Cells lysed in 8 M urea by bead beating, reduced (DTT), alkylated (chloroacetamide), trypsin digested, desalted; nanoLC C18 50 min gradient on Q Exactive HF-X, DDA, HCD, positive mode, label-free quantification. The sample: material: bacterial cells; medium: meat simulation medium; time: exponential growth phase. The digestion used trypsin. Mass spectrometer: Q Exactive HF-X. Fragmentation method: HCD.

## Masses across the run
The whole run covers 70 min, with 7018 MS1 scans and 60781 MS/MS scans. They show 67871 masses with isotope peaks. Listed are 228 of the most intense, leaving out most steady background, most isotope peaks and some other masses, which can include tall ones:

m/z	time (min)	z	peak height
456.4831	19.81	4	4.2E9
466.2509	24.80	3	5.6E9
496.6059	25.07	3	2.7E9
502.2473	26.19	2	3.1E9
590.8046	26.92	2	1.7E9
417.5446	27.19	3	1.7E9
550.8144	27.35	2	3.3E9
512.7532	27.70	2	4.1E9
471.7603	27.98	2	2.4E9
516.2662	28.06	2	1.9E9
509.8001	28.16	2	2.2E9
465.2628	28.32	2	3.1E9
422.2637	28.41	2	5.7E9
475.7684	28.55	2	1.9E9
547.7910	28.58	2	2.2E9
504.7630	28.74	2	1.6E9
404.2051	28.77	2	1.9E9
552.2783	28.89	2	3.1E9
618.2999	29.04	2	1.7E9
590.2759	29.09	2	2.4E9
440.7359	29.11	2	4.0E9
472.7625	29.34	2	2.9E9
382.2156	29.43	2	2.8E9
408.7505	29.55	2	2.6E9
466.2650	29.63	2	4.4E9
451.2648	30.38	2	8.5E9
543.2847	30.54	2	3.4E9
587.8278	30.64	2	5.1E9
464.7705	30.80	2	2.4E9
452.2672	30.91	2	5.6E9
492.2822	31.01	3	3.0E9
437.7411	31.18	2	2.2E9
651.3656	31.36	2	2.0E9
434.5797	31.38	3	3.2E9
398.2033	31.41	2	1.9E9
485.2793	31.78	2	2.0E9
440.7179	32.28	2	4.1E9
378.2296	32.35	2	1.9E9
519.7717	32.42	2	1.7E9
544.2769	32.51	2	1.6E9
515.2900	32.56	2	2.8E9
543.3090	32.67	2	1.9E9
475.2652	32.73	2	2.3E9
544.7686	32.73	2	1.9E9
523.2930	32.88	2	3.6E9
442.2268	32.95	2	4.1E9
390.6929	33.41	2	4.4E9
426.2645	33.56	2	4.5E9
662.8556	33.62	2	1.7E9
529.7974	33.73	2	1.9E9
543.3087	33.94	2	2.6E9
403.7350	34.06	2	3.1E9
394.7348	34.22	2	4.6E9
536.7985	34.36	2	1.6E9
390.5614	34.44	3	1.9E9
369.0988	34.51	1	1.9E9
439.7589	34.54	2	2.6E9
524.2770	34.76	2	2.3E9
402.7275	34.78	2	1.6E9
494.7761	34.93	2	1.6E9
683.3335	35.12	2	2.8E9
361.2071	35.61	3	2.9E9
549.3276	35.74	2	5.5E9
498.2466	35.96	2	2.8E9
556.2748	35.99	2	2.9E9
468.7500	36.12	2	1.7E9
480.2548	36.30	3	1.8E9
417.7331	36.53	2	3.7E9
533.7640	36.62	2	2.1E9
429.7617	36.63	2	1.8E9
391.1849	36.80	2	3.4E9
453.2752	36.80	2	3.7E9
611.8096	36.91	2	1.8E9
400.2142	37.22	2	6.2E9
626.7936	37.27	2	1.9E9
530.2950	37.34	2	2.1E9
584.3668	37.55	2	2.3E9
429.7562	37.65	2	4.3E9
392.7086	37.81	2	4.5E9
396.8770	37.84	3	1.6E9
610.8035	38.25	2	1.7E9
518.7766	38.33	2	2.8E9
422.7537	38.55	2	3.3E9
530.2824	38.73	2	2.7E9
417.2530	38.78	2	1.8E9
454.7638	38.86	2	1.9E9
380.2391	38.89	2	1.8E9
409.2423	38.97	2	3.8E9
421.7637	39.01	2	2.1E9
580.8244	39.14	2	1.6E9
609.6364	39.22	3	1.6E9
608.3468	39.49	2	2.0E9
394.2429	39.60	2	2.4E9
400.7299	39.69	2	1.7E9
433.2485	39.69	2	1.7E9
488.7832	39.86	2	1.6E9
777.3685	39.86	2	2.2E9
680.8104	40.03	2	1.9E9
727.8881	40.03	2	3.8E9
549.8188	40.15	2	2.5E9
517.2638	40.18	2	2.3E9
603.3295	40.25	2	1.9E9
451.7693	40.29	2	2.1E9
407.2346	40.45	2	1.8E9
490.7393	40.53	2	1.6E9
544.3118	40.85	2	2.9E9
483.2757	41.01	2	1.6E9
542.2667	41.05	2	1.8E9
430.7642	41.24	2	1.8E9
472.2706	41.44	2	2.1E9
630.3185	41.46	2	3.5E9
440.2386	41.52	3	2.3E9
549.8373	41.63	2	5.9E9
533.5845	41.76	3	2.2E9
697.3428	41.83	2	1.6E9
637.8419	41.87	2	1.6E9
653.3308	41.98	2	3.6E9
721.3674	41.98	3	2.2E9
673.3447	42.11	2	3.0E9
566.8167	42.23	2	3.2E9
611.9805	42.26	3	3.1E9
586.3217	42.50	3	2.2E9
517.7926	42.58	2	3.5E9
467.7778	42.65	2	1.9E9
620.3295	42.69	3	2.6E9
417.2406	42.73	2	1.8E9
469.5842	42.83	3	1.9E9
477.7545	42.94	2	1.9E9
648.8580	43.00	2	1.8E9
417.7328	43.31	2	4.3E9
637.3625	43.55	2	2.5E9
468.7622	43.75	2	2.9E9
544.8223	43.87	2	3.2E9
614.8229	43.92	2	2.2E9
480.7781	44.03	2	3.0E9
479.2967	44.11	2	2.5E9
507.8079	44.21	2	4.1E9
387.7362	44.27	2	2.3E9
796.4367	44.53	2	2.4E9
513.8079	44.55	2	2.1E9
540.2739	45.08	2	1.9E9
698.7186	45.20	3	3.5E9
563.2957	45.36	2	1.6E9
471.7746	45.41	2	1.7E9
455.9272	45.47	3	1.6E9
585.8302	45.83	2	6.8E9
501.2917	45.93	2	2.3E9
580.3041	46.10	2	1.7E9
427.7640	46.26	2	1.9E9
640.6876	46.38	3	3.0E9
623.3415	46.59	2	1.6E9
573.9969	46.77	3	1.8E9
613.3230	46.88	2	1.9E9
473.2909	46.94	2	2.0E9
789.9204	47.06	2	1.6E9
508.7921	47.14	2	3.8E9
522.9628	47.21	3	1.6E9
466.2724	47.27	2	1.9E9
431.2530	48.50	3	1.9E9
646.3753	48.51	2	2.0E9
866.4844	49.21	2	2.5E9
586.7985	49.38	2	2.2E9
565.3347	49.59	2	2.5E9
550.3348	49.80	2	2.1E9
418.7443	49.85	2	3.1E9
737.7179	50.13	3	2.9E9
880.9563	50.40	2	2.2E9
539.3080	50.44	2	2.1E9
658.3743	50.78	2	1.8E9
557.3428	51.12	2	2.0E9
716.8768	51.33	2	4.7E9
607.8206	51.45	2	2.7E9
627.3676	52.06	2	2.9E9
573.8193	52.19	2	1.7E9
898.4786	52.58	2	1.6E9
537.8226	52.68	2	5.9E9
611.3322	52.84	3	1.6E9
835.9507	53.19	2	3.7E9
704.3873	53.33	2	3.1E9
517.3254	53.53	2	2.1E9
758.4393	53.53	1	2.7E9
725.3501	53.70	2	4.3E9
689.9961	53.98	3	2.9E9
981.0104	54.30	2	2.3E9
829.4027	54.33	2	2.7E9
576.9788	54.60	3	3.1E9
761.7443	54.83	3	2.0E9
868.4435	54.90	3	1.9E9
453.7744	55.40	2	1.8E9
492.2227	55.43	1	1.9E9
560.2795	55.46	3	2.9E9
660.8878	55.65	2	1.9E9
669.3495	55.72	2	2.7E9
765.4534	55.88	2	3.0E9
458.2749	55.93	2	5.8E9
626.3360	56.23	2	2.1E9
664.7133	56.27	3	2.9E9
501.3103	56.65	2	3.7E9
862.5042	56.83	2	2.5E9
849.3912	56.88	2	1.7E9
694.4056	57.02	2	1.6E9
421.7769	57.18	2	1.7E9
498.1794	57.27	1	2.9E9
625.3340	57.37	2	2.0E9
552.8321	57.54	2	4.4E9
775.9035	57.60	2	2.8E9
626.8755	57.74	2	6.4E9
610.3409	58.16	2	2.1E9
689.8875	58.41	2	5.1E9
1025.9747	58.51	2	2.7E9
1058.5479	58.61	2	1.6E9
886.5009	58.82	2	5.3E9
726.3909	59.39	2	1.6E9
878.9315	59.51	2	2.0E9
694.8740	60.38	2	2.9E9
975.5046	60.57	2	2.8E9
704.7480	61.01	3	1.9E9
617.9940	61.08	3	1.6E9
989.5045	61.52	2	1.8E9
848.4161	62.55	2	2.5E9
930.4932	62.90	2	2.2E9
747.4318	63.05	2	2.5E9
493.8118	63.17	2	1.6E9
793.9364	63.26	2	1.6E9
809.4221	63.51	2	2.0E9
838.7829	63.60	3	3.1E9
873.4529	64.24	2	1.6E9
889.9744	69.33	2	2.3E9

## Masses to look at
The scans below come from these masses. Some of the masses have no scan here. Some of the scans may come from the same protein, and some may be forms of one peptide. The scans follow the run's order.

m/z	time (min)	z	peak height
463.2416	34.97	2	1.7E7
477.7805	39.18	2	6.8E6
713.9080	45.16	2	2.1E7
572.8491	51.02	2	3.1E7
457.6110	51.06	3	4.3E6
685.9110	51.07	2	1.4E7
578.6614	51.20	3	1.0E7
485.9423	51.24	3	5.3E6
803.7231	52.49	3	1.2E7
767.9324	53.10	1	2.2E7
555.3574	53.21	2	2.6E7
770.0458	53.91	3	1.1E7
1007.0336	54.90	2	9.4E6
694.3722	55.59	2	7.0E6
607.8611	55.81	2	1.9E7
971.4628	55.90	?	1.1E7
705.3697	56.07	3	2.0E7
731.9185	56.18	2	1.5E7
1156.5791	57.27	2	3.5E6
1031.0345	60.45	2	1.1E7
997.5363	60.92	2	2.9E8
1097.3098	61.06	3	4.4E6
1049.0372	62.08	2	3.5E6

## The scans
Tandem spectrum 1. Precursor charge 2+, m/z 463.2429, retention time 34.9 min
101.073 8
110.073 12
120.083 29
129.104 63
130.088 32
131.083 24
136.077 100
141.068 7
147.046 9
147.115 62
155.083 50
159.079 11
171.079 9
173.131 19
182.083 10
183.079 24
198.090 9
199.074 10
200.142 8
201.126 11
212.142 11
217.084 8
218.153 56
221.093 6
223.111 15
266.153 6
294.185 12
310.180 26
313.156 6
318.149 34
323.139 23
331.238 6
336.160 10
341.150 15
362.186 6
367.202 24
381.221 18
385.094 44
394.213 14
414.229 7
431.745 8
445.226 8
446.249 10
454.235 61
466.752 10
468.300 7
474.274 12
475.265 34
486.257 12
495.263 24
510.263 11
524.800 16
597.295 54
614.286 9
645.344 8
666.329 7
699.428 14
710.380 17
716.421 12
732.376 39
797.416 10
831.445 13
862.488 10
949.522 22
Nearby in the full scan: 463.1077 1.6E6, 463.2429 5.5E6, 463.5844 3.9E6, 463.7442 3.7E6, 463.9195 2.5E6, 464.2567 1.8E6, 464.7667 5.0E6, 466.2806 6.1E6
Best match: QSLSESFK [high, 98%]
Explained peaks:
101.073 8 a(1)
110.073 12 ?
120.083 29 imm F
129.104 63 y(1)-H2O
130.088 32 y(1)-NH3
131.083 24 ?
136.077 100 ?
141.068 7 ?
147.046 9 ?
147.115 62 y(1)
155.083 50 ?
159.079 11 ?
171.079 9 ?
173.131 19 ?
182.083 10 ?
183.079 24 ?
198.090 9 b(2)-H2O
199.074 10 b(2)-NH3
200.142 8 ?
201.126 11 ?
212.142 11 ?
217.084 8 ?
218.153 56 ?
221.093 6 ?
223.111 15 ?
266.153 6 ?
294.185 12 y(2)
310.180 26 ?
313.156 6 ?
318.149 34 ?
323.139 23 ?
331.238 6 ?
336.160 10 ?
341.150 15 ?
362.186 6 ?
367.202 24 ?
381.221 18 y(3)
385.094 44 ?
394.213 14 ?
414.229 7 ?
431.745 8 ?
445.226 8 ?
446.249 10 ?
454.235 61 prec-H2O++
466.752 10 ?
468.300 7 ?
474.274 12 ?
475.265 34 ?
486.257 12 ?
495.263 24 ?
510.263 11 y(4)
524.800 16 ?
597.295 54 y(5)
614.286 9 b(6)-H2O
645.344 8 ?
666.329 7 ?
699.428 14 ?
710.380 17 y(6)
716.421 12 ?
732.376 39 ?
797.416 10 y(7)
831.445 13 ?
862.488 10 ?
949.522 22 ?

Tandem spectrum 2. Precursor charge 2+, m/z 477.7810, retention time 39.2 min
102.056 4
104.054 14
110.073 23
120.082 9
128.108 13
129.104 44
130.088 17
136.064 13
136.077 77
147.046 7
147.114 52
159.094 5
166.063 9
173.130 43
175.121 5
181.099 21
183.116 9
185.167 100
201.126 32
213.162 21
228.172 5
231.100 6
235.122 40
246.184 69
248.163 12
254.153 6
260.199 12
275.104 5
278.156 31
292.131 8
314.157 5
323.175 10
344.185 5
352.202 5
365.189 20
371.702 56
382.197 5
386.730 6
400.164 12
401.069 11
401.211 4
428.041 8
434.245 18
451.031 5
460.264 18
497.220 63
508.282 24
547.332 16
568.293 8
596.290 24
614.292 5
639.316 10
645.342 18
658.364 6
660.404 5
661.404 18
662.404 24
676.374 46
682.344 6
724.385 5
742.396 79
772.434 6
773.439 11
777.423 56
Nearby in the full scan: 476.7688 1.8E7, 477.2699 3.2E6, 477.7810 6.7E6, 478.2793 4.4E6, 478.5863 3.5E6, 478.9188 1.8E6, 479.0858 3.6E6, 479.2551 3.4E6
Best match: IVPHFDVK [high, 99%]
Explained peaks:
102.056 4 ?
104.054 14 ?
110.073 23 imm H
120.082 9 imm F
128.108 13 ?
129.104 44 y(1)-H2O
130.088 17 y(1)-NH3
136.064 13 ?
136.077 77 ?
147.046 7 ?
147.114 52 y(1)
159.094 5 ?
166.063 9 ?
173.130 43 ?
175.121 5 ?
181.099 21 ?
183.116 9 ?
185.167 100 a(2)
201.126 32 ?
213.162 21 b(2)
228.172 5 y(2)-H2O
231.100 6 ?
235.122 40 ?
246.184 69 y(2)
248.163 12 ?
254.153 6 ?
260.199 12 ?
275.104 5 ?
278.156 31 ?
292.131 8 ?
314.157 5 ?
323.175 10 y(5)++
344.185 5 y(3)-NH3
352.202 5 ?
365.189 20 ?
371.702 56 y(6)++
382.197 5 ?
386.730 6 ?
400.164 12 int HFD
401.069 11 ?
401.211 4 ?
428.041 8 ?
434.245 18 ?
451.031 5 ?
460.264 18 ?
497.220 63 int PHFD
508.282 24 y(4)
547.332 16 ?
568.293 8 ?
596.290 24 int PHFDV
614.292 5 ?
639.316 10 ?
645.342 18 y(5)
658.364 6 ?
660.404 5 ?
661.404 18 ?
662.404 24 ?
676.374 46 ?
682.344 6 ?
724.385 5 y(6)-H2O
742.396 79 y(6)
772.434 6 ?
773.439 11 ?
777.423 56 ?

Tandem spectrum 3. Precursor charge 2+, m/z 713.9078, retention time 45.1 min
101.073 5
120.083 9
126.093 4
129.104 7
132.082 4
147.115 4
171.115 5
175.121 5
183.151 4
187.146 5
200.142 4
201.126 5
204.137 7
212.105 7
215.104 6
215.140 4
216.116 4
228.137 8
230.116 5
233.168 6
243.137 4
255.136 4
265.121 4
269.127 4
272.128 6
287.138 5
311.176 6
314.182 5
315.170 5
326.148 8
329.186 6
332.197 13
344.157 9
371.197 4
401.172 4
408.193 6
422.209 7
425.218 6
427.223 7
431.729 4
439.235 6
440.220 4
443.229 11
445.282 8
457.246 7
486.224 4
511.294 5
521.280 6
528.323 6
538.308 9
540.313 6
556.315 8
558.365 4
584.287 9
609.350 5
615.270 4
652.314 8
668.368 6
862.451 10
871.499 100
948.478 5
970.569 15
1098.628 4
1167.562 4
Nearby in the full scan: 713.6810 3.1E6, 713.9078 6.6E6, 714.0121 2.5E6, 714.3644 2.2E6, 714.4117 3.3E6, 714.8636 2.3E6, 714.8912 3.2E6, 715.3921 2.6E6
Best match: IGGTQVPSELIQGK [high, 99%]
Explained peaks:
101.073 5 imm Q
120.083 9 ?
126.093 4 ?
129.104 7 y(1)-H2O
132.082 4 ?
147.115 4 y(1)
171.115 5 b(2)
175.121 5 ?
183.151 4 ?
187.146 5 ?
200.142 4 a(3)
201.126 5 ?
204.137 7 y(2)
212.105 7 int TQ-H2O
215.104 6 ?
215.140 4 int EL-CO
216.116 4 ?
228.137 8 b(3)
230.116 5 int TQ
233.168 6 ?
243.137 4 int EL
255.136 4 ?
265.121 4 ?
269.127 4 int GTQ-H2O
272.128 6 ?
287.138 5 int GTQ
311.176 6 b(4)-H2O
314.182 5 ?
315.170 5 y(3)-NH3
326.148 8 ?
329.186 6 b(4)
332.197 13 y(3)
344.157 9 ?
371.197 4 ?
401.172 4 ?
408.193 6 ?
422.209 7 ?
425.218 6 ?
427.223 7 int PSEL
431.729 4 ?
439.235 6 b(5)-H2O
440.220 4 b(5)-NH3
443.229 11 ?
445.282 8 y(4)
457.246 7 b(5)
486.224 4 ?
511.294 5 ?
521.280 6 ?
528.323 6 a(6)
538.308 9 b(6)-H2O
540.313 6 int PSELI
556.315 8 b(6)
558.365 4 y(5)
584.287 9 ?
609.350 5 ?
615.270 4 ?
652.314 8 ?
668.368 6 int PSELIQ
862.451 10 ?
871.499 100 y(8)
948.478 5 ?
970.569 15 y(9)
1098.628 4 y(10)
1167.562 4 ?

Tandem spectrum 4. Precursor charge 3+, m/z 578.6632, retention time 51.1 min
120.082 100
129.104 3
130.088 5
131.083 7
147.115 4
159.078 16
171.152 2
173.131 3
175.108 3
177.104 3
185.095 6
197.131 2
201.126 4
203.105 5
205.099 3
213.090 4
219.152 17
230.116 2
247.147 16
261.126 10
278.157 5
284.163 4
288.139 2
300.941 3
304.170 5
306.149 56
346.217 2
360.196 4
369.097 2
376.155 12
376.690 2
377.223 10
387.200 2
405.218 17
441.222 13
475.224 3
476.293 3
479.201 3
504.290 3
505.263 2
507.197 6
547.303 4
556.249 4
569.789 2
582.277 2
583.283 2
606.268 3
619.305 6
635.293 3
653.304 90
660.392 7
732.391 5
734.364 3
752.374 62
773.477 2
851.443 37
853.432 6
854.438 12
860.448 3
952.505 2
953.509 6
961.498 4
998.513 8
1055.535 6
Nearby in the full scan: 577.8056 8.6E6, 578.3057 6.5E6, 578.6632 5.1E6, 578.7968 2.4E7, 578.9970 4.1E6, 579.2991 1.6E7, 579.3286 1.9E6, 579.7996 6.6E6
Best match: HQAPLLITQLNAMQR [fairly high, 90%]
Explained peaks:
120.082 100 ?
129.104 3 ?
130.088 5 ?
131.083 7 ?
147.115 4 ?
159.078 16 ?
171.152 2 ?
173.131 3 ?
175.108 3 ?
177.104 3 ?
185.095 6 ?
197.131 2 ?
201.126 4 ?
203.105 5 ?
205.099 3 ?
213.090 4 ?
219.152 17 ?
230.116 2 ?
247.147 16 ?
261.126 10 ?
278.157 5 ?
284.163 4 ?
288.139 2 ?
300.941 3 ?
304.170 5 ?
306.149 56 ?
346.217 2 ?
360.196 4 ?
369.097 2 ?
376.155 12 ?
376.690 2 ?
377.223 10 ?
387.200 2 ?
405.218 17 ?
441.222 13 ?
475.224 3 ?
476.293 3 ?
479.201 3 ?
504.290 3 ?
505.263 2 y(4)
507.197 6 ?
547.303 4 b(5)
556.249 4 ?
569.789 2 ?
582.277 2 ?
583.283 2 ?
606.268 3 ?
619.305 6 y(5)
635.293 3 ?
653.304 90 ?
660.392 7 b(6)
732.391 5 y(6)
734.364 3 ?
752.374 62 ?
773.477 2 b(7)
851.443 37 ?
853.432 6 ?
854.438 12 ?
860.448 3 y(7)
952.505 2 ?
953.509 6 ?
961.498 4 y(8)
998.513 8 ?
1055.535 6 ?
Apparently also in the isolation window: TGFVVPDYMK [z=2] - y(1) at 147.115, b(2) at 159.078, y(2) at 278.157, b(3) at 306.149, b(4) at 405.218, y(3) at 441.222, b(5) at 504.290, y(4) at 556.249, y(5) at 653.304, y(6) at 752.374, y(7) at 851.443, y(8) at 998.513, y(9) at 1055.535

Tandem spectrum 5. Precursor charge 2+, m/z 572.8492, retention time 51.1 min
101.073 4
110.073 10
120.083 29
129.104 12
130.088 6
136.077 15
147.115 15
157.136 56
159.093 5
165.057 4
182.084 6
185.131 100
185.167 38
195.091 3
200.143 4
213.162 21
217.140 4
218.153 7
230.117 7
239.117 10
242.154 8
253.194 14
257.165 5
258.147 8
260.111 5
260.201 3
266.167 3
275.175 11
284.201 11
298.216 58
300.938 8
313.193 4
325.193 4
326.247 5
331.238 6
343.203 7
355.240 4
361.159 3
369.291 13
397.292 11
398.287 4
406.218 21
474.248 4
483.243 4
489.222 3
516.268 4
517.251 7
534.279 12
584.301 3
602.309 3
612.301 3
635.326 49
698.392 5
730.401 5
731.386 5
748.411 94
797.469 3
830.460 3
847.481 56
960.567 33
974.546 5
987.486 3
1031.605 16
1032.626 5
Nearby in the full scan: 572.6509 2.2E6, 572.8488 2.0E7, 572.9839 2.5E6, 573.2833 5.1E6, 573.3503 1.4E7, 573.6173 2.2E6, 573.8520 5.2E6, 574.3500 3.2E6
Best match: LALVLTQMQK [high, 99%]
Explained peaks:
101.073 4 imm Q
110.073 10 ?
120.083 29 ?
129.104 12 y(1)-H2O
130.088 6 y(1)-NH3
136.077 15 ?
147.115 15 y(1)
157.136 56 a(2)
159.093 5 ?
165.057 4 ?
182.084 6 ?
185.131 100 b(2)
185.167 38 int LV-CO
195.091 3 ?
200.143 4 ?
213.162 21 int LV
217.140 4 ?
218.153 7 ?
230.117 7 int TQ
239.117 10 ?
242.154 8 ?
253.194 14 ?
257.165 5 y(2)-H2O
258.147 8 y(2)-NH3
260.111 5 int QM
260.201 3 ?
266.167 3 ?
275.175 11 y(2)
284.201 11 int ALV
298.216 58 b(3)
300.938 8 ?
313.193 4 ?
325.193 4 int LTQ-H2O
326.247 5 int LVL
331.238 6 ?
343.203 7 int LTQ
355.240 4 ?
361.159 3 int TQM
369.291 13 ?
397.292 11 ?
398.287 4 ?
406.218 21 y(3)
474.248 4 int LTQM
483.243 4 ?
489.222 3 int TQMQ
516.268 4 y(4)-H2O
517.251 7 y(4)-NH3
534.279 12 y(4)
584.301 3 ?
602.309 3 ?
612.301 3 ?
635.326 49 y(5)
698.392 5 ?
730.401 5 y(6)-H2O
731.386 5 y(6)-NH3
748.411 94 y(6)
797.469 3 ?
830.460 3 y(7)-NH3
847.481 56 y(7)
960.567 33 y(8)
974.546 5 ?
987.486 3 ?
1031.605 16 y(9)
1032.626 5 ?

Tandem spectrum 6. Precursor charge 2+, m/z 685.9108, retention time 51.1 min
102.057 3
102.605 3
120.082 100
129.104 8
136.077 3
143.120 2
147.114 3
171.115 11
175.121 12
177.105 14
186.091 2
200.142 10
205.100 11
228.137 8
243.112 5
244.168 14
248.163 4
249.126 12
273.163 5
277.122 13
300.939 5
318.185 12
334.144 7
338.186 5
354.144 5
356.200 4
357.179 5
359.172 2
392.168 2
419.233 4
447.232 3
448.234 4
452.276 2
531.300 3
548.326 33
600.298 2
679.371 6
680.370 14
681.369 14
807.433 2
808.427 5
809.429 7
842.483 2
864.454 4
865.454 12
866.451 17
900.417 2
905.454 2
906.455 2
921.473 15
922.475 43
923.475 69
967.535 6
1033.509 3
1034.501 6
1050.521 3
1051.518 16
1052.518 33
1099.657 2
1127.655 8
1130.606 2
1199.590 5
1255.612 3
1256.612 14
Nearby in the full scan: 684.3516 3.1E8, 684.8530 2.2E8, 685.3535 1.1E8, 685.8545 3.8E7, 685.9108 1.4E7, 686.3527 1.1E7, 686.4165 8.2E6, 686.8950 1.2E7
Best match: RSDGILTVLTAPK [fairly high, 90%]
Explained peaks:
102.057 3 ?
102.605 3 ?
120.082 100 ?
129.104 8 y(1)-H2O
136.077 3 ?
143.120 2 ?
147.114 3 y(1)
171.115 11 ?
175.121 12 ?
177.105 14 ?
186.091 2 ?
200.142 10 ?
205.100 11 ?
228.137 8 ?
243.112 5 ?
244.168 14 y(2)
248.163 4 ?
249.126 12 ?
273.163 5 ?
277.122 13 ?
300.939 5 ?
318.185 12 ?
334.144 7 ?
338.186 5 ?
354.144 5 ?
356.200 4 ?
357.179 5 ?
359.172 2 b(3)
392.168 2 ?
419.233 4 ?
447.232 3 ?
448.234 4 ?
452.276 2 ?
531.300 3 ?
548.326 33 ?
600.298 2 ?
679.371 6 ?
680.370 14 ?
681.369 14 ?
807.433 2 ?
808.427 5 ?
809.429 7 ?
842.483 2 b(8)
864.454 4 ?
865.454 12 ?
866.451 17 ?
900.417 2 ?
905.454 2 ?
906.455 2 ?
921.473 15 ?
922.475 43 ?
923.475 69 ?
967.535 6 ?
1033.509 3 ?
1034.501 6 ?
1050.521 3 ?
1051.518 16 ?
1052.518 33 ?
1099.657 2 a(11)
1127.655 8 b(11)
1130.606 2 ?
1199.590 5 ?
1255.612 3 ?
1256.612 14 ?

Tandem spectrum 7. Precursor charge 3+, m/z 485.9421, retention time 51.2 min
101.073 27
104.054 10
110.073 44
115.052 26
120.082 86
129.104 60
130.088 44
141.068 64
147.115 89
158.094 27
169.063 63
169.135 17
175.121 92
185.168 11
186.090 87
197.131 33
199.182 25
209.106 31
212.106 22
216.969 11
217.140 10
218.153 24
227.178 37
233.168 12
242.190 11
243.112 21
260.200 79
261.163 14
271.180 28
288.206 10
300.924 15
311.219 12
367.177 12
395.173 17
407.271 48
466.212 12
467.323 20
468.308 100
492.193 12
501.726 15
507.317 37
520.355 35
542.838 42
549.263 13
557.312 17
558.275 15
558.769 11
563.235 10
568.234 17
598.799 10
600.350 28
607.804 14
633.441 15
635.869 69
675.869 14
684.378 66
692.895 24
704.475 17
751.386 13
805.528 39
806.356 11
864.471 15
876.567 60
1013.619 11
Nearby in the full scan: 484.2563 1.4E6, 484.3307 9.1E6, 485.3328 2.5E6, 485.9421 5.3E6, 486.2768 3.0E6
Best match: ANADAHATALLFLK [high, 99%]
Explained peaks:
101.073 27 ?
104.054 10 ?
110.073 44 imm H
115.052 26 ?
120.082 86 imm F
129.104 60 y(1)-H2O
130.088 44 y(1)-NH3
141.068 64 ?
147.115 89 y(1)
158.094 27 a(2)
169.063 63 b(2)-NH3
169.135 17 ?
175.121 92 ?
185.168 11 ?
186.090 87 b(2)
197.131 33 ?
199.182 25 int LL-CO
209.106 31 int AH
212.106 22 ?
216.969 11 ?
217.140 10 ?
218.153 24 ?
227.178 37 int LL
233.168 12 int LF-CO
242.190 11 y(2)-H2O
243.112 21 ?
260.200 79 y(2)
261.163 14 int LF
271.180 28 ?
288.206 10 ?
300.924 15 ?
311.219 12 ?
367.177 12 ?
395.173 17 int ADAH
407.271 48 y(3)
466.212 12 ?
467.323 20 ?
468.308 100 ?
492.193 12 ?
501.726 15 ?
507.317 37 y(9)++
520.355 35 y(4)
542.838 42 y(10)++
549.263 13 ?
557.312 17 ?
558.275 15 ?
558.769 11 ?
563.235 10 ?
568.234 17 ?
598.799 10 ?
600.350 28 y(11)++
607.804 14 ?
633.441 15 y(5)
635.869 69 y(12)++
675.869 14 ?
684.378 66 y(13)-NH3++
692.895 24 y(13)++
704.475 17 y(6)
751.386 13 ?
805.528 39 y(7)
806.356 11 b(9)-NH3
864.471 15 ?
876.567 60 y(8)
1013.619 11 y(9)

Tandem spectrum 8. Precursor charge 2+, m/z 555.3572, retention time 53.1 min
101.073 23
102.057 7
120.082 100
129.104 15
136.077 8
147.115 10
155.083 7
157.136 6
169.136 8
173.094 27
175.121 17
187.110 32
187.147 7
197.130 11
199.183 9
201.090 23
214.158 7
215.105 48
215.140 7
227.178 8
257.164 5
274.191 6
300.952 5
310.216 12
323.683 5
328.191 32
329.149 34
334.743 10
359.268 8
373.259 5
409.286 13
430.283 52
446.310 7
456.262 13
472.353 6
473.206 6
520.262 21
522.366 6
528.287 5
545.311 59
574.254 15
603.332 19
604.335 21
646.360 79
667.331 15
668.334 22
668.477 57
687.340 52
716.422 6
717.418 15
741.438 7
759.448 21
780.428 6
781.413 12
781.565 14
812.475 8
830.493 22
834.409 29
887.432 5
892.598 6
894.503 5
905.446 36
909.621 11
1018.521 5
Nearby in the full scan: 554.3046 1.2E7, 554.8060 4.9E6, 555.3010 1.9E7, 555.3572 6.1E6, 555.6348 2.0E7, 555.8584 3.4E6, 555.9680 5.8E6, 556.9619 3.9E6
Best match: AEQLPVIVLK [high, 99%]
Explained peaks:
101.073 23 imm Q
102.057 7 imm E
120.082 100 ?
129.104 15 y(1)-H2O
136.077 8 ?
147.115 10 y(1)
155.083 7 ?
157.136 6 ?
169.136 8 ?
173.094 27 a(2)
175.121 17 ?
187.110 32 ?
187.147 7 ?
197.130 11 ?
199.183 9 ?
201.090 23 b(2)
214.158 7 ?
215.105 48 ?
215.140 7 ?
227.178 8 ?
257.164 5 ?
274.191 6 ?
300.952 5 ?
310.216 12 ?
323.683 5 ?
328.191 32 ?
329.149 34 b(3)
334.743 10 y(6)++
359.268 8 y(3)
373.259 5 ?
409.286 13 ?
430.283 52 ?
446.310 7 ?
456.262 13 ?
472.353 6 y(4)
473.206 6 ?
520.262 21 ?
522.366 6 ?
528.287 5 ?
545.311 59 ?
574.254 15 ?
603.332 19 ?
604.335 21 ?
646.360 79 ?
667.331 15 ?
668.334 22 ?
668.477 57 y(6)
687.340 52 ?
716.422 6 ?
717.418 15 ?
741.438 7 ?
759.448 21 ?
780.428 6 ?
781.413 12 ?
781.565 14 y(7)
812.475 8 ?
830.493 22 ?
834.409 29 ?
887.432 5 ?
892.598 6 y(8)-NH3
894.503 5 ?
905.446 36 ?
909.621 11 y(8)
1018.521 5 ?
Apparently also in the isolation window: KGGDDTLFALTNGVVR [z=3] - y(1) at 175.121, y(2) at 274.191, y(3) at 373.259, y(4) at 430.283, b(5) at 473.206, b(6) at 574.254, b(7) at 687.340, b(8) at 834.409, b(9) at 905.446

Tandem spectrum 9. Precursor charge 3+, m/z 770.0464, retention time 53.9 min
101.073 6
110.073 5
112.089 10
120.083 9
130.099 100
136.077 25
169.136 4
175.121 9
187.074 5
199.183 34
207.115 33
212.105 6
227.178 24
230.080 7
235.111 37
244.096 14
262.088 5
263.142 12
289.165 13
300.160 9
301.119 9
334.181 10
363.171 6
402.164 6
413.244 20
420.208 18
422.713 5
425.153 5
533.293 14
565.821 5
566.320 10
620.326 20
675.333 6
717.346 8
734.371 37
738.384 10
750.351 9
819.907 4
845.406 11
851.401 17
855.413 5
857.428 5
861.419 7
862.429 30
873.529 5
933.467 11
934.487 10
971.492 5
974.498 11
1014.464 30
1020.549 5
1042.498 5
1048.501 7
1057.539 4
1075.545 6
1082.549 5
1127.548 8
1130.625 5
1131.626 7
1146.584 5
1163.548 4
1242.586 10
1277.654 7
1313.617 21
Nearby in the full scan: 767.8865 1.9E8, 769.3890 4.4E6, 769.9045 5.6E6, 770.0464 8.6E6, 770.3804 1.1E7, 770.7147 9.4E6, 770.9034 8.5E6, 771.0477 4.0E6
Best match: AYVFGHWLTANDAQNSLMNR [high, 99%]
Explained peaks:
101.073 6 imm Q
110.073 5 imm H
112.089 10 imm R-NH3
120.083 9 imm F
130.099 100 ?
136.077 25 imm Y
169.136 4 ?
175.121 9 y(1)
187.074 5 int DA
199.183 34 ?
207.115 33 a(2)
212.105 6 ?
227.178 24 ?
230.080 7 int ND
235.111 37 b(2)
244.096 14 ?
262.088 5 ?
263.142 12 int YV
289.165 13 y(2)
300.160 9 ?
301.119 9 int AND
334.181 10 b(3)
363.171 6 ?
402.164 6 int TAND
413.244 20 ?
420.208 18 y(3)
422.713 5 y(7)-H2O++
425.153 5 ?
533.293 14 y(4)
565.821 5 ?
566.320 10 ?
620.326 20 y(5)
675.333 6 b(6)
717.346 8 y(6)-NH3
734.371 37 y(6)
738.384 10 ?
750.351 9 ?
819.907 4 ?
845.406 11 y(7)-NH3
851.401 17 ?
855.413 5 ?
857.428 5 ?
861.419 7 b(7)
862.429 30 y(7)
873.529 5 ?
933.467 11 y(8)
934.487 10 ?
971.492 5 ?
974.498 11 b(8)
1014.464 30 ?
1020.549 5 ?
1042.498 5 ?
1048.501 7 y(9)
1057.539 4 b(9)-H2O
1075.545 6 b(9)
1082.549 5 ?
1127.548 8 ?
1130.625 5 ?
1131.626 7 ?
1146.584 5 b(10)
1163.548 4 ?
1242.586 10 ?
1277.654 7 ?
1313.617 21 ?

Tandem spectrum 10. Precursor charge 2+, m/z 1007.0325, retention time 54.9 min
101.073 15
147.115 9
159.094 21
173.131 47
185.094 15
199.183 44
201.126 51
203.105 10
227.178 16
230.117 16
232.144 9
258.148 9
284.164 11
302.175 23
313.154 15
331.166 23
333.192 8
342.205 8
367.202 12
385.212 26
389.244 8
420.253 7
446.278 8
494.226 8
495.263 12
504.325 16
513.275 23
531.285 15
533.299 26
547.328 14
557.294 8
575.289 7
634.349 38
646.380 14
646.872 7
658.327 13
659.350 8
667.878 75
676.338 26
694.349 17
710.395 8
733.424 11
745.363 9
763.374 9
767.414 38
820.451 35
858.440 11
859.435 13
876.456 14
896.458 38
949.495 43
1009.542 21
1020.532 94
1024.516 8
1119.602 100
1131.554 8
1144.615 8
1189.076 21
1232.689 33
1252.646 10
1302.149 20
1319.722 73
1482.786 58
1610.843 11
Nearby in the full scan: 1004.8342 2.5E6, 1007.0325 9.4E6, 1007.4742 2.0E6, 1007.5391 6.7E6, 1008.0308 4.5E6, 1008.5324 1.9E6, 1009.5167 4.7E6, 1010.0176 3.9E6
Best match: TVTTQYSIVAESVTGSLEK [high, 99%]
Explained peaks:
101.073 15 imm Q
147.115 9 y(1)
159.094 21 ?
173.131 47 a(2)
185.094 15 int TT-H2O
199.183 44 ?
201.126 51 b(2)
203.105 10 int TT
227.178 16 ?
230.117 16 int TQ
232.144 9 ?
258.148 9 y(2)-H2O
284.164 11 b(3)-H2O
302.175 23 b(3)
313.154 15 int TTQ-H2O
331.166 23 int TTQ
333.192 8 ?
342.205 8 ?
367.202 12 ?
385.212 26 b(4)-H2O
389.244 8 y(3)
420.253 7 ?
446.278 8 ?
494.226 8 ?
495.263 12 ?
504.325 16 ?
513.275 23 b(5)-H2O
531.285 15 b(5)
533.299 26 y(5)
547.328 14 ?
557.294 8 ?
575.289 7 ?
634.349 38 y(6)
646.380 14 ?
646.872 7 ?
658.327 13 ?
659.350 8 ?
667.878 75 ?
676.338 26 b(6)-H2O
694.349 17 b(6)
710.395 8 ?
733.424 11 y(7)
745.363 9 ?
763.374 9 b(7)-H2O
767.414 38 ?
820.451 35 y(8)
858.440 11 ?
859.435 13 ?
876.456 14 b(8)-H2O
896.458 38 ?
949.495 43 y(9)
1009.542 21 ?
1020.532 94 y(10)
1024.516 8 ?
1119.602 100 y(11)
1131.554 8 ?
1144.615 8 ?
1189.076 21 ?
1232.689 33 y(12)
1252.646 10 ?
1302.149 20 ?
1319.722 73 y(13)
1482.786 58 y(14)
1610.843 11 y(15)

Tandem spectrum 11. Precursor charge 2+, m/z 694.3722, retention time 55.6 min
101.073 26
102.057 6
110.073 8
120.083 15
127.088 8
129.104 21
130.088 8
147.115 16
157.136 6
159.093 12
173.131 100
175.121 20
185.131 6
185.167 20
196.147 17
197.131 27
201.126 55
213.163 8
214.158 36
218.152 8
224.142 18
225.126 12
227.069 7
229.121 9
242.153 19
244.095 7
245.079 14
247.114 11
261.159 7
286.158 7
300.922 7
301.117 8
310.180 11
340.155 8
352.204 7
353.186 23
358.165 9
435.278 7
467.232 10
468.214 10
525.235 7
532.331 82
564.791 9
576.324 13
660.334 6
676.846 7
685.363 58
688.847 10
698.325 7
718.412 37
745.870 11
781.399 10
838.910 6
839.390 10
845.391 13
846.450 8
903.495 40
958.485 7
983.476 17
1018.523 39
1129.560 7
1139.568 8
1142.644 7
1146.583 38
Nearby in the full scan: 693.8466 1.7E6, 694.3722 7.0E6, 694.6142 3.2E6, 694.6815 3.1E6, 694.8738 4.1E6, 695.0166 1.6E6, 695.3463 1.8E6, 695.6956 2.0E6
Best match: QLQDGQWPFLR [high, 99%]
Explained peaks:
101.073 26 a(1)
102.057 6 ?
110.073 8 ?
120.083 15 imm F
127.088 8 ?
129.104 21 ?
130.088 8 ?
147.115 16 ?
157.136 6 ?
159.093 12 imm W
173.131 100 ?
175.121 20 y(1)
185.131 6 ?
185.167 20 ?
196.147 17 ?
197.131 27 ?
201.126 55 ?
213.163 8 ?
214.158 36 a(2)
218.152 8 ?
224.142 18 b(2)-H2O
225.126 12 b(2)-NH3
227.069 7 ?
229.121 9 ?
242.153 19 b(2)
244.095 7 int QD
245.079 14 ?
247.114 11 ?
261.159 7 ?
286.158 7 ?
300.922 7 ?
301.117 8 int QDG
310.180 11 ?
340.155 8 ?
352.204 7 b(3)-H2O
353.186 23 b(3)-NH3
358.165 9 ?
435.278 7 y(3)
467.232 10 b(4)-H2O
468.214 10 b(4)-NH3
525.235 7 b(5)-NH3
532.331 82 y(4)
564.791 9 y(9)-H2O++
576.324 13 ?
660.334 6 ?
676.846 7 ?
685.363 58 prec-H2O++
688.847 10 ?
698.325 7 ?
718.412 37 y(5)
745.870 11 ?
781.399 10 ?
838.910 6 ?
839.390 10 ?
845.391 13 ?
846.450 8 ?
903.495 40 y(7)
958.485 7 ?
983.476 17 ?
1018.523 39 y(8)
1129.560 7 y(9)-NH3
1139.568 8 ?
1142.644 7 ?
1146.583 38 y(9)

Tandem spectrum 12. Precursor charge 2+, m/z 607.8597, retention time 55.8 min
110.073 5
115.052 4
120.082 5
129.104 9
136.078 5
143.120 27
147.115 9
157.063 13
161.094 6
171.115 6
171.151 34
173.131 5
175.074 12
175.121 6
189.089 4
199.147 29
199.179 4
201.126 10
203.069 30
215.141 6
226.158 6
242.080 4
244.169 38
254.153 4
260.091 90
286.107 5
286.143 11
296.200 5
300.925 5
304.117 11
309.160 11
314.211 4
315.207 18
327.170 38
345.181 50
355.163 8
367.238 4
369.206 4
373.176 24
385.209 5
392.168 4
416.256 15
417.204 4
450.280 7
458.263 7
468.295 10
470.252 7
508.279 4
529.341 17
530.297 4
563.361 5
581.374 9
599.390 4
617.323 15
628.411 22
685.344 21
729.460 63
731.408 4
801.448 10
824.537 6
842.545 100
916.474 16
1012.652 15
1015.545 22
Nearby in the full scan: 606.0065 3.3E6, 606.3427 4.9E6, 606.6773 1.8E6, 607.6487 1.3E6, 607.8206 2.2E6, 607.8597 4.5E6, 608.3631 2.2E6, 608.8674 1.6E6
Against scan 6, the neutral mass is about 156.10 Da lighter. Shared peaks include that scan's y(1) and y(2). Shifted by that mass: scan 6's b(3) to 203.069 (b(2) here).
Best match: SDGILTVLTAPK [high, 99%]
Explained peaks:
110.073 5 ?
115.052 4 ?
120.082 5 ?
129.104 9 y(1)-H2O
136.078 5 ?
143.120 27 int GI-CO
147.115 9 y(1)
157.063 13 ?
161.094 6 ?
171.115 6 int GI
171.151 34 ?
173.131 5 int TV-CO
175.074 12 a(2)
175.121 6 ?
189.089 4 ?
199.147 29 ?
199.179 4 ?
201.126 10 int TV
203.069 30 b(2)
215.141 6 int LT
226.158 6 y(2)-H2O
242.080 4 b(3)-H2O
244.169 38 y(2)
254.153 4 ?
260.091 90 b(3)
286.107 5 ?
286.143 11 int DGI
296.200 5 int LTV-H2O
300.925 5 ?
304.117 11 ?
309.160 11 ?
314.211 4 int LTV
315.207 18 y(3)
327.170 38 ?
345.181 50 a(4)
355.163 8 b(4)-H2O
367.238 4 ?
369.206 4 ?
373.176 24 b(4)
385.209 5 ?
392.168 4 ?
416.256 15 y(4)
417.204 4 ?
450.280 7 ?
458.263 7 ?
468.295 10 ?
470.252 7 ?
508.279 4 ?
529.341 17 y(5)
530.297 4 ?
563.361 5 ?
581.374 9 ?
599.390 4 ?
617.323 15 ?
628.411 22 y(6)
685.344 21 ?
729.460 63 y(7)
731.408 4 ?
801.448 10 ?
824.537 6 y(8)-H2O
842.545 100 y(8)
916.474 16 ?
1012.652 15 y(10)
1015.545 22 ?

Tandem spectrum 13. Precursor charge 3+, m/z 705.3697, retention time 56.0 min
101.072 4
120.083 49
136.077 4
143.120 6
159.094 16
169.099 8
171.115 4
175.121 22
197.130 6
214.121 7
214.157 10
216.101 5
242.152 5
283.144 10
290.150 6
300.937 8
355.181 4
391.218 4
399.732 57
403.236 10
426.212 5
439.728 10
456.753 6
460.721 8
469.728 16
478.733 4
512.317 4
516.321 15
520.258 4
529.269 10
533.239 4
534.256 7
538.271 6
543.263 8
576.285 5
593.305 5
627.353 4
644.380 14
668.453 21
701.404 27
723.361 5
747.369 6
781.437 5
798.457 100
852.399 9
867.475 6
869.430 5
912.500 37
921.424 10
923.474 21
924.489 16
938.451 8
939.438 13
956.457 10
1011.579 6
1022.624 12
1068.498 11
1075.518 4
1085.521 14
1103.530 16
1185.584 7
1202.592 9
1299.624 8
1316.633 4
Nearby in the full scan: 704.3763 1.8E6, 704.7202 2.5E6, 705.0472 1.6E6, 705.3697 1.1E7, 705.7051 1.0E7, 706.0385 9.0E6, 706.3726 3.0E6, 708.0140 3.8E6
Best match: QIVDHFESFVNPGQLIDR [high, 99%]
Explained peaks:
101.072 4 a(1)
120.083 49 imm F
136.077 4 ?
143.120 6 ?
159.094 16 ?
169.099 8 ?
171.115 4 ?
175.121 22 y(1)
197.130 6 ?
214.121 7 int VN
214.157 10 a(2)
216.101 5 ?
242.152 5 b(2)
283.144 10 int PGQ
290.150 6 y(2)
300.937 8 ?
355.181 4 ?
391.218 4 y(7)-NH3++
399.732 57 y(7)++
403.236 10 y(3)
426.212 5 b(7)-H2O++
439.728 10 ?
456.753 6 y(8)++
460.721 8 ?
469.728 16 b(8)-H2O++
478.733 4 b(8)++
512.317 4 ?
516.321 15 y(4)
520.258 4 ?
529.269 10 ?
533.239 4 ?
534.256 7 ?
538.271 6 ?
543.263 8 b(9)-H2O++
576.285 5 b(5)-NH3
593.305 5 b(5)
627.353 4 y(5)-NH3
644.380 14 y(5)
668.453 21 ?
701.404 27 y(6)
723.361 5 b(6)-NH3
747.369 6 ?
781.437 5 y(7)-NH3
798.457 100 y(7)
852.399 9 b(7)-NH3
867.475 6 ?
869.430 5 b(7)
912.500 37 y(8)
921.424 10 ?
923.474 21 ?
924.489 16 ?
938.451 8 b(8)-H2O
939.438 13 b(8)-NH3
956.457 10 b(8)
1011.579 6 y(9)
1022.624 12 ?
1068.498 11 ?
1075.518 4 ?
1085.521 14 b(9)-H2O
1103.530 16 b(9)
1185.584 7 b(10)-NH3
1202.592 9 b(10)
1299.624 8 b(11)-NH3
1316.633 4 b(11)

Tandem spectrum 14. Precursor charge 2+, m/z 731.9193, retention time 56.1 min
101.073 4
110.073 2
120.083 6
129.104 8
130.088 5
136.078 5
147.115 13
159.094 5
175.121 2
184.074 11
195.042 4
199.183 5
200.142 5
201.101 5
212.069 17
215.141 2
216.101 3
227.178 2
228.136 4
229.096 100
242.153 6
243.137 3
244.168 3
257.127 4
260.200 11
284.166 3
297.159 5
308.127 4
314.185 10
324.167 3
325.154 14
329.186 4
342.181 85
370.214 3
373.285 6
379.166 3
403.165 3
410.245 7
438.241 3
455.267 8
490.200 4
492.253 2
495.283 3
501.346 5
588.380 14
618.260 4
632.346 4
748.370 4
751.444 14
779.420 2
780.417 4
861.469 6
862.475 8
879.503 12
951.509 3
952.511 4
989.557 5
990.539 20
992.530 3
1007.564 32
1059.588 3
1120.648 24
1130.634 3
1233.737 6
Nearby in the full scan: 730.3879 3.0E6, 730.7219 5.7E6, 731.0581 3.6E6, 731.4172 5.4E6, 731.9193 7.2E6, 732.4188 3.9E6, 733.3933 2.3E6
Best match: NNLIQQYSQILK picked at isotope +1 [high, 99%]
Explained peaks:
101.073 4 imm Q
110.073 2 ?
120.083 6 ?
129.104 8 y(1)-H2O
130.088 5 y(1)-NH3
136.078 5 imm Y
147.115 13 y(1)
159.094 5 ?
175.121 2 ?
184.074 11 ?
195.042 4 ?
199.183 5 int LI-CO
200.142 5 int NL-CO
201.101 5 a(2)
212.069 17 b(2)-NH3
215.141 2 ?
216.101 3 int SQ
227.178 2 int LI
228.136 4 int NL
229.096 100 b(2)
242.153 6 int IQ
243.137 3 ?
244.168 3 ?
257.127 4 int QQ
260.200 11 y(2)
284.166 3 ?
297.159 5 ?
308.127 4 ?
314.185 10 a(3)
324.167 3 b(3)-H2O
325.154 14 b(3)-NH3
329.186 4 int SQI
342.181 85 b(3)
370.214 3 int IQQ
373.285 6 y(3)
379.166 3 int QYS
403.165 3 ?
410.245 7 ?
438.241 3 b(4)-NH3
455.267 8 b(4)
490.200 4 ?
492.253 2 int YSQI
495.283 3 y(8)-H2O++
501.346 5 y(4)
588.380 14 y(5)
618.260 4 ?
632.346 4 ?
748.370 4 ?
751.444 14 y(6)
779.420 2 ?
780.417 4 ?
861.469 6 ?
862.475 8 y(7)-NH3
879.503 12 y(7)
951.509 3 ?
952.511 4 ?
989.557 5 y(8)-H2O
990.539 20 y(8)-NH3
992.530 3 ?
1007.564 32 y(8)
1059.588 3 ?
1120.648 24 y(9)
1130.634 3 ?
1233.737 6 y(10)

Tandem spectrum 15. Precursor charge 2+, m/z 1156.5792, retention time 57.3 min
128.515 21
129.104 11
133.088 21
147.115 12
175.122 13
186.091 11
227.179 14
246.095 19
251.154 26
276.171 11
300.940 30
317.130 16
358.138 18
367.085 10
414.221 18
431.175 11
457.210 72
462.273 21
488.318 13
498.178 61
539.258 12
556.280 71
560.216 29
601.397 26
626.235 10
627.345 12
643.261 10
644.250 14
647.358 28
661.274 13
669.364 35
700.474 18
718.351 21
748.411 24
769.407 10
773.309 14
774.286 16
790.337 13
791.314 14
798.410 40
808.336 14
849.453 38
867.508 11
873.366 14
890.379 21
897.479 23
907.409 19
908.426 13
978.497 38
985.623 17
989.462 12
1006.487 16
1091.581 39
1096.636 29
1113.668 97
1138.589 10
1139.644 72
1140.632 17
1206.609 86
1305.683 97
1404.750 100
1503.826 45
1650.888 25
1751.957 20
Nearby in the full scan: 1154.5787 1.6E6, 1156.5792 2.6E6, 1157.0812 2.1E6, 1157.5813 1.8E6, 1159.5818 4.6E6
Best match: MNANETFVVVDLETTGQSVTR picked at isotope +1 [high, 99%]
Explained peaks:
128.515 21 ?
129.104 11 ?
133.088 21 ?
147.115 12 ?
175.122 13 y(1)
186.091 11 int NA
227.179 14 ?
246.095 19 b(2)
251.154 26 ?
276.171 11 y(2)
300.940 30 ?
317.130 16 b(3)
358.138 18 ?
367.085 10 ?
414.221 18 ?
431.175 11 b(4)
457.210 72 ?
462.273 21 y(4)
488.318 13 ?
498.178 61 ?
539.258 12 ?
556.280 71 ?
560.216 29 b(5)
601.397 26 ?
626.235 10 ?
627.345 12 ?
643.261 10 b(6)-H2O
644.250 14 b(6)-NH3
647.358 28 y(6)
661.274 13 b(6)
669.364 35 ?
700.474 18 ?
718.351 21 ?
748.411 24 y(7)
769.407 10 ?
773.309 14 ?
774.286 16 ?
790.337 13 b(7)-H2O
791.314 14 b(7)-NH3
798.410 40 ?
808.336 14 b(7)
849.453 38 y(8)
867.508 11 ?
873.366 14 ?
890.379 21 b(8)-NH3
897.479 23 ?
907.409 19 b(8)
908.426 13 ?
978.497 38 y(9)
985.623 17 ?
989.462 12 b(9)-NH3
1006.487 16 b(9)
1091.581 39 y(10)
1096.636 29 ?
1113.668 97 ?
1138.589 10 ?
1139.644 72 ?
1140.632 17 ?
1206.609 86 y(11)
1305.683 97 y(12)
1404.750 100 y(13)
1503.826 45 y(14)
1650.888 25 y(15)
1751.957 20 y(16)

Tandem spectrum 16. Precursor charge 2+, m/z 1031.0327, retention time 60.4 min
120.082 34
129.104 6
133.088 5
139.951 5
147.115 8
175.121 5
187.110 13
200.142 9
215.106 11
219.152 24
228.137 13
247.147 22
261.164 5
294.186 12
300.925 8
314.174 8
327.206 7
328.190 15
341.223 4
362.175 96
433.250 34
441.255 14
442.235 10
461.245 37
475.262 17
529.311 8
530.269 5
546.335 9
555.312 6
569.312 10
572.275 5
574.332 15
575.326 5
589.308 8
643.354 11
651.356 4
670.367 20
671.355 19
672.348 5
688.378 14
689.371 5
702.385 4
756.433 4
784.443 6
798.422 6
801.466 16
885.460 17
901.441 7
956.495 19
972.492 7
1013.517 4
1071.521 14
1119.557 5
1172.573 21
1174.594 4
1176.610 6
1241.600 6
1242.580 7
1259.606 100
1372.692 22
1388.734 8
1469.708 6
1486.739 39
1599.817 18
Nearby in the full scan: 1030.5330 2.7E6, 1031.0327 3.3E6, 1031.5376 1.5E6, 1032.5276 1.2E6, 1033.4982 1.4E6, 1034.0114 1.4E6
Best match: FVDVLNISTDASQTQFFK picked at isotope +1 [high, 99%]
Explained peaks:
120.082 34 imm F
129.104 6 y(1)-H2O
133.088 5 ?
139.951 5 ?
147.115 8 y(1)
175.121 5 ?
187.110 13 int VD-CO
200.142 9 int LN-CO
215.106 11 int VD
219.152 24 a(2)
228.137 13 int LN
247.147 22 b(2)
261.164 5 ?
294.186 12 y(2)
300.925 8 ?
314.174 8 int VDV
327.206 7 int VLN
328.190 15 int DVL
341.223 4 int LNI
362.175 96 b(3)
433.250 34 a(4)
441.255 14 y(3)
442.235 10 int DVLN
461.245 37 b(4)
475.262 17 ?
529.311 8 ?
530.269 5 ?
546.335 9 a(5)
555.312 6 ?
569.312 10 y(4)
572.275 5 ?
574.332 15 b(5)
575.326 5 ?
589.308 8 ?
643.354 11 ?
651.356 4 ?
670.367 20 y(5)
671.355 19 b(6)-NH3
672.348 5 ?
688.378 14 b(6)
689.371 5 ?
702.385 4 ?
756.433 4 ?
784.443 6 b(7)-NH3
798.422 6 y(6)
801.466 16 b(7)
885.460 17 y(7)
901.441 7 ?
956.495 19 y(8)
972.492 7 ?
1013.517 4 ?
1071.521 14 y(9)
1119.557 5 ?
1172.573 21 y(10)
1174.594 4 ?
1176.610 6 ?
1241.600 6 y(11)-H2O
1242.580 7 y(11)-NH3
1259.606 100 y(11)
1372.692 22 y(12)
1388.734 8 ?
1469.708 6 y(13)-NH3
1486.739 39 y(13)
1599.817 18 y(14)

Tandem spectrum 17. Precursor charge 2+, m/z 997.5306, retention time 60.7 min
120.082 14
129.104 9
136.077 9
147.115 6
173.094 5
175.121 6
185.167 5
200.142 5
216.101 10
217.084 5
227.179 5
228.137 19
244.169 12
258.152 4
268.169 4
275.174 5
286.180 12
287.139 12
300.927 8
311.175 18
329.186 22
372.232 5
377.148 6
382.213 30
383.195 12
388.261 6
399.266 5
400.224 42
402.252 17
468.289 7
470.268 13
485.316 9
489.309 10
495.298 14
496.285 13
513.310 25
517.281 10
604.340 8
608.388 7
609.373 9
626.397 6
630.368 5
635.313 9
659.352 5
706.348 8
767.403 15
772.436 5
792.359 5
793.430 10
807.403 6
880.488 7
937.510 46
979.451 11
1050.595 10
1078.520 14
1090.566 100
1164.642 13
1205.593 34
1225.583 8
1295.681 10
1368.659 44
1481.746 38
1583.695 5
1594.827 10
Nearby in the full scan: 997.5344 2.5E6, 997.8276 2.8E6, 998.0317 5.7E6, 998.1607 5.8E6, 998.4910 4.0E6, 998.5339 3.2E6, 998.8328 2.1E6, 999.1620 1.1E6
Best match: LNTAILYDPAEYIDLNR [fairly high, 95%]
Explained peaks:
120.082 14 ?
129.104 9 ?
136.077 9 imm Y
147.115 6 ?
173.094 5 int TA
175.121 6 y(1)
185.167 5 ?
200.142 5 a(2)
216.101 10 int NT
217.084 5 ?
227.179 5 int IL
228.137 19 b(2)
244.169 12 ?
258.152 4 ?
268.169 4 int TAI-H2O
275.174 5 ?
286.180 12 int TAI
287.139 12 int NTA
300.927 8 ?
311.175 18 b(3)-H2O
329.186 22 b(3)
372.232 5 ?
377.148 6 ?
382.213 30 b(4)-H2O
383.195 12 b(4)-NH3
388.261 6 ?
399.266 5 int TAIL
400.224 42 b(4)
402.252 17 y(3)
468.289 7 ?
470.268 13 ?
485.316 9 a(5)
489.309 10 ?
495.298 14 b(5)-H2O
496.285 13 b(5)-NH3
513.310 25 b(5)
517.281 10 y(4)
604.340 8 ?
608.388 7 b(6)-H2O
609.373 9 b(6)-NH3
626.397 6 b(6)
630.368 5 y(5)
635.313 9 ?
659.352 5 ?
706.348 8 ?
767.403 15 ?
772.436 5 b(7)-NH3
792.359 5 ?
793.430 10 y(6)
807.403 6 ?
880.488 7 ?
937.510 46 ?
979.451 11 ?
1050.595 10 ?
1078.520 14 ?
1090.566 100 y(9)
1164.642 13 ?
1205.593 34 y(10)
1225.583 8 ?
1295.681 10 ?
1368.659 44 y(11)
1481.746 38 y(12)
1583.695 5 ?
1594.827 10 y(13)
Apparently also in the isolation window: KYEDVATGDVFGGDELMNIGLYDTLQK [z=3] - y(1) at 147.115, y(2) at 275.174, y(3) at 388.261, y(4) at 489.309, y(5) at 604.340, b(5) at 635.313, b(6) at 706.348, y(6) at 767.403, b(7) at 807.403, y(7) at 880.488, y(8) at 937.510, b(9) at 979.451, y(9) at 1050.595, b(10) at 1078.520, y(10) at 1164.642, b(11) at 1225.583, y(11) at 1295.681, b(15) at 1583.695

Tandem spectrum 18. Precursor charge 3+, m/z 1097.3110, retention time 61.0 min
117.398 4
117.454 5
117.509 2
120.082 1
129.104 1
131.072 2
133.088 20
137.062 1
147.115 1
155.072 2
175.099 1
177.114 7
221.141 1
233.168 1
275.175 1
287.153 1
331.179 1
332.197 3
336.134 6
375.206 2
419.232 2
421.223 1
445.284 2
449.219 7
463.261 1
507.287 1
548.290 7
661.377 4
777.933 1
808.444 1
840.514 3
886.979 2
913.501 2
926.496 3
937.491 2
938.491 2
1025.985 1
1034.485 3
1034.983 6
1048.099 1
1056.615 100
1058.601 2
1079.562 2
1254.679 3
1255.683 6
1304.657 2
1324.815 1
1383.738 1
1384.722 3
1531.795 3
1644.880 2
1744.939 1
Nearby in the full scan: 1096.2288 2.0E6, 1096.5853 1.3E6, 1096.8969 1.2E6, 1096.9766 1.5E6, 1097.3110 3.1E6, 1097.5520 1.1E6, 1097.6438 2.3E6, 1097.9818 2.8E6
Best match: IERLLTIMAHLTDIIKIGGTQVPSELIQGK picked at isotope +2 [low, 55%]
Explained peaks:
117.398 4 ?
117.454 5 ?
117.509 2 ?
120.082 1 ?
129.104 1 y(1)-H2O
131.072 2 ?
133.088 20 ?
137.062 1 ?
147.115 1 y(1)
155.072 2 ?
175.099 1 ?
177.114 7 ?
221.141 1 ?
233.168 1 ?
275.175 1 ?
287.153 1 ?
331.179 1 ?
332.197 3 y(3)
336.134 6 ?
375.206 2 ?
419.232 2 ?
421.223 1 ?
445.284 2 y(4)
449.219 7 ?
463.261 1 ?
507.287 1 ?
548.290 7 ?
661.377 4 ?
777.933 1 y(15)++
808.444 1 ?
840.514 3 ?
886.979 2 ?
913.501 2 ?
926.496 3 ?
937.491 2 ?
938.491 2 ?
1025.985 1 ?
1034.485 3 ?
1034.983 6 ?
1048.099 1 ?
1056.615 100 ?
1058.601 2 ?
1079.562 2 ?
1254.679 3 ?
1255.683 6 ?
1304.657 2 ?
1324.815 1 ?
1383.738 1 ?
1384.722 3 ?
1531.795 3 ?
1644.880 2 ?
1744.939 1 ?

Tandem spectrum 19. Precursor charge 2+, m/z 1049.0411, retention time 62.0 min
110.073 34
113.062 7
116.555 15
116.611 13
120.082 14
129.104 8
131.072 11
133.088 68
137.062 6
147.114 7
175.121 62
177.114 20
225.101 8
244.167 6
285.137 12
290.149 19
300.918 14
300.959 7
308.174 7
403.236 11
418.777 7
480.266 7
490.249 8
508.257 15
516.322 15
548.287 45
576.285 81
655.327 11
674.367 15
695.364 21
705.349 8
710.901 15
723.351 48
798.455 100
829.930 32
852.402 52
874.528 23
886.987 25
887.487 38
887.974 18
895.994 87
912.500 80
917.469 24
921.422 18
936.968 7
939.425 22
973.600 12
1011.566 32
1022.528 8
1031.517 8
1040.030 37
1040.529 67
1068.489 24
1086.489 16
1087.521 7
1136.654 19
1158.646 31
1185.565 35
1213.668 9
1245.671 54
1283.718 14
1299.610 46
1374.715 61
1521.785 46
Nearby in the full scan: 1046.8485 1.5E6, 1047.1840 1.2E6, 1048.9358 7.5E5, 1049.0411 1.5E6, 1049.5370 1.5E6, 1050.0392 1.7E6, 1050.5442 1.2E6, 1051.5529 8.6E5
Against scan 13, this peptide measures about 17.02 Da lighter. Shared peaks include scan 13's y(1), y(2), y(3), y(4), y(7), y(8) and y(9). Moved by the same mass: scan 13's b(5) to 576.285, b(7) to 852.402, b(8) to 939.425, b(9) to 1086.489, b(10) to 1185.565.
Best match: (pyro)-QIVDHFESFVNPGQLIDR [high, 99%]
Explained peaks:
110.073 34 imm H
113.062 7 ?
116.555 15 ?
116.611 13 ?
120.082 14 imm F
129.104 8 ?
131.072 11 ?
133.088 68 ?
137.062 6 ?
147.114 7 ?
175.121 62 y(1)
177.114 20 ?
225.101 8 ?
244.167 6 ?
285.137 12 int HF
290.149 19 y(2)
300.918 14 ?
300.959 7 ?
308.174 7 ?
403.236 11 y(3)
418.777 7 ?
480.266 7 ?
490.249 8 ?
508.257 15 ?
516.322 15 y(4)
548.287 45 a(5)
576.285 81 b(5)
655.327 11 ?
674.367 15 ?
695.364 21 ?
705.349 8 b(6)-H2O
710.901 15 ?
723.351 48 b(6)
798.455 100 y(7)
829.930 32 y(14)++
852.402 52 b(7)
874.528 23 ?
886.987 25 ?
887.487 38 ?
887.974 18 ?
895.994 87 ?
912.500 80 y(8)
917.469 24 ?
921.422 18 b(8)-H2O
936.968 7 y(16)++
939.425 22 b(8)
973.600 12 ?
1011.566 32 y(9)
1022.528 8 ?
1031.517 8 ?
1040.030 37 prec-H2O++
1040.529 67 prec-NH3++
1068.489 24 b(9)-H2O
1086.489 16 b(9)
1087.521 7 ?
1136.654 19 ?
1158.646 31 y(10)
1185.565 35 b(10)
1213.668 9 ?
1245.671 54 y(11)
1283.718 14 ?
1299.610 46 b(11)
1374.715 61 y(12)
1521.785 46 y(13)

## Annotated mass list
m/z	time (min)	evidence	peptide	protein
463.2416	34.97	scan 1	QSLSESFK	DNA polymerase III polC-type (A0AB35G0L3)
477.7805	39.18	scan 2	IVPHFDVK	DNA polymerase III polC-type (A0AB35G0L3)
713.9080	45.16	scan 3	IGGTQVPSELIQGK	DNA polymerase III polC-type (A0AB35G0L3)
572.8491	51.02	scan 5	LALVLTQMQK	DNA polymerase III polC-type (A0AB35G0L3)
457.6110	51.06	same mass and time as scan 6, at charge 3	RSDGILTVLTAPK	DNA polymerase III polC-type (A0AB35G0L3)
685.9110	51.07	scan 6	RSDGILTVLTAPK	DNA polymerase III polC-type (A0AB35G0L3)
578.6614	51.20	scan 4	HQAPLLITQLNAMQR	DNA polymerase III polC-type (A0AB35G0L3)
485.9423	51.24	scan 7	ANADAHATALLFLK	DNA polymerase III polC-type (A0AB35G0L3)
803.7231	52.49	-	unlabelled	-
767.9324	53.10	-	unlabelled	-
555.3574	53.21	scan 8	AEQLPVIVLK	DNA polymerase III polC-type (A0AB35G0L3)
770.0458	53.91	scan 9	AYVFGHWLTANDAQNSLMNR	DNA polymerase III polC-type (A0AB35G0L3)
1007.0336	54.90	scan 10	TVTTQYSIVAESVTGSLEK	DNA polymerase III polC-type (A0AB35G0L3)
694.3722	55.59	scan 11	QLQDGQWPFLR	DNA polymerase III polC-type (A0AB35G0L3)
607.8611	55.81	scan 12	SDGILTVLTAPK	DNA polymerase III polC-type (A0AB35G0L3)
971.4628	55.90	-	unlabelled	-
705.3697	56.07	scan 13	QIVDHFESFVNPGQLIDR	DNA polymerase III polC-type (A0AB35G0L3)
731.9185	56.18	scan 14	NNLIQQYSQILK picked at isotope +1	DNA polymerase III polC-type (A0AB35G0L3)
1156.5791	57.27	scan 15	MNANETFVVVDLETTGQSVTR picked at isotope +1	DNA polymerase III polC-type (A0AB35G0L3)
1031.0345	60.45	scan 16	FVDVLNISTDASQTQFFK picked at isotope +1	DNA polymerase III polC-type (A0AB35G0L3)
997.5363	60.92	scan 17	LNTAILYDPAEYIDLNR	DNA polymerase III polC-type (A0AB35G0L3)
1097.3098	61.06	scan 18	IERLLTIMAHLTDIIKIGGTQVPSELIQGK picked at isotope +2 (uncertain)	DNA polymerase III polC-type (A0AB35G0L3), if the peptide is right
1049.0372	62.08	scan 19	(pyro)-QIVDHFESFVNPGQLIDR	DNA polymerase III polC-type (A0AB35G0L3)

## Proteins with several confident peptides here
- Scans 1, 2, 3, 4, 5, 6, 7, 8, 9, 10, 11, 12, 13, 14, 15, 16, 17 and 19: 17 peptides of DNA polymerase III polC-type (KII88_07480, A0AB35G0L3). These scans cover residues 1-21, 37-54, 153-166, 171-191, 243-262, 270-282, 330-364, 493-500, 534-547, 681-699, 747-771 and 780-799 of its 801 residues. Scan 18 may belong here too.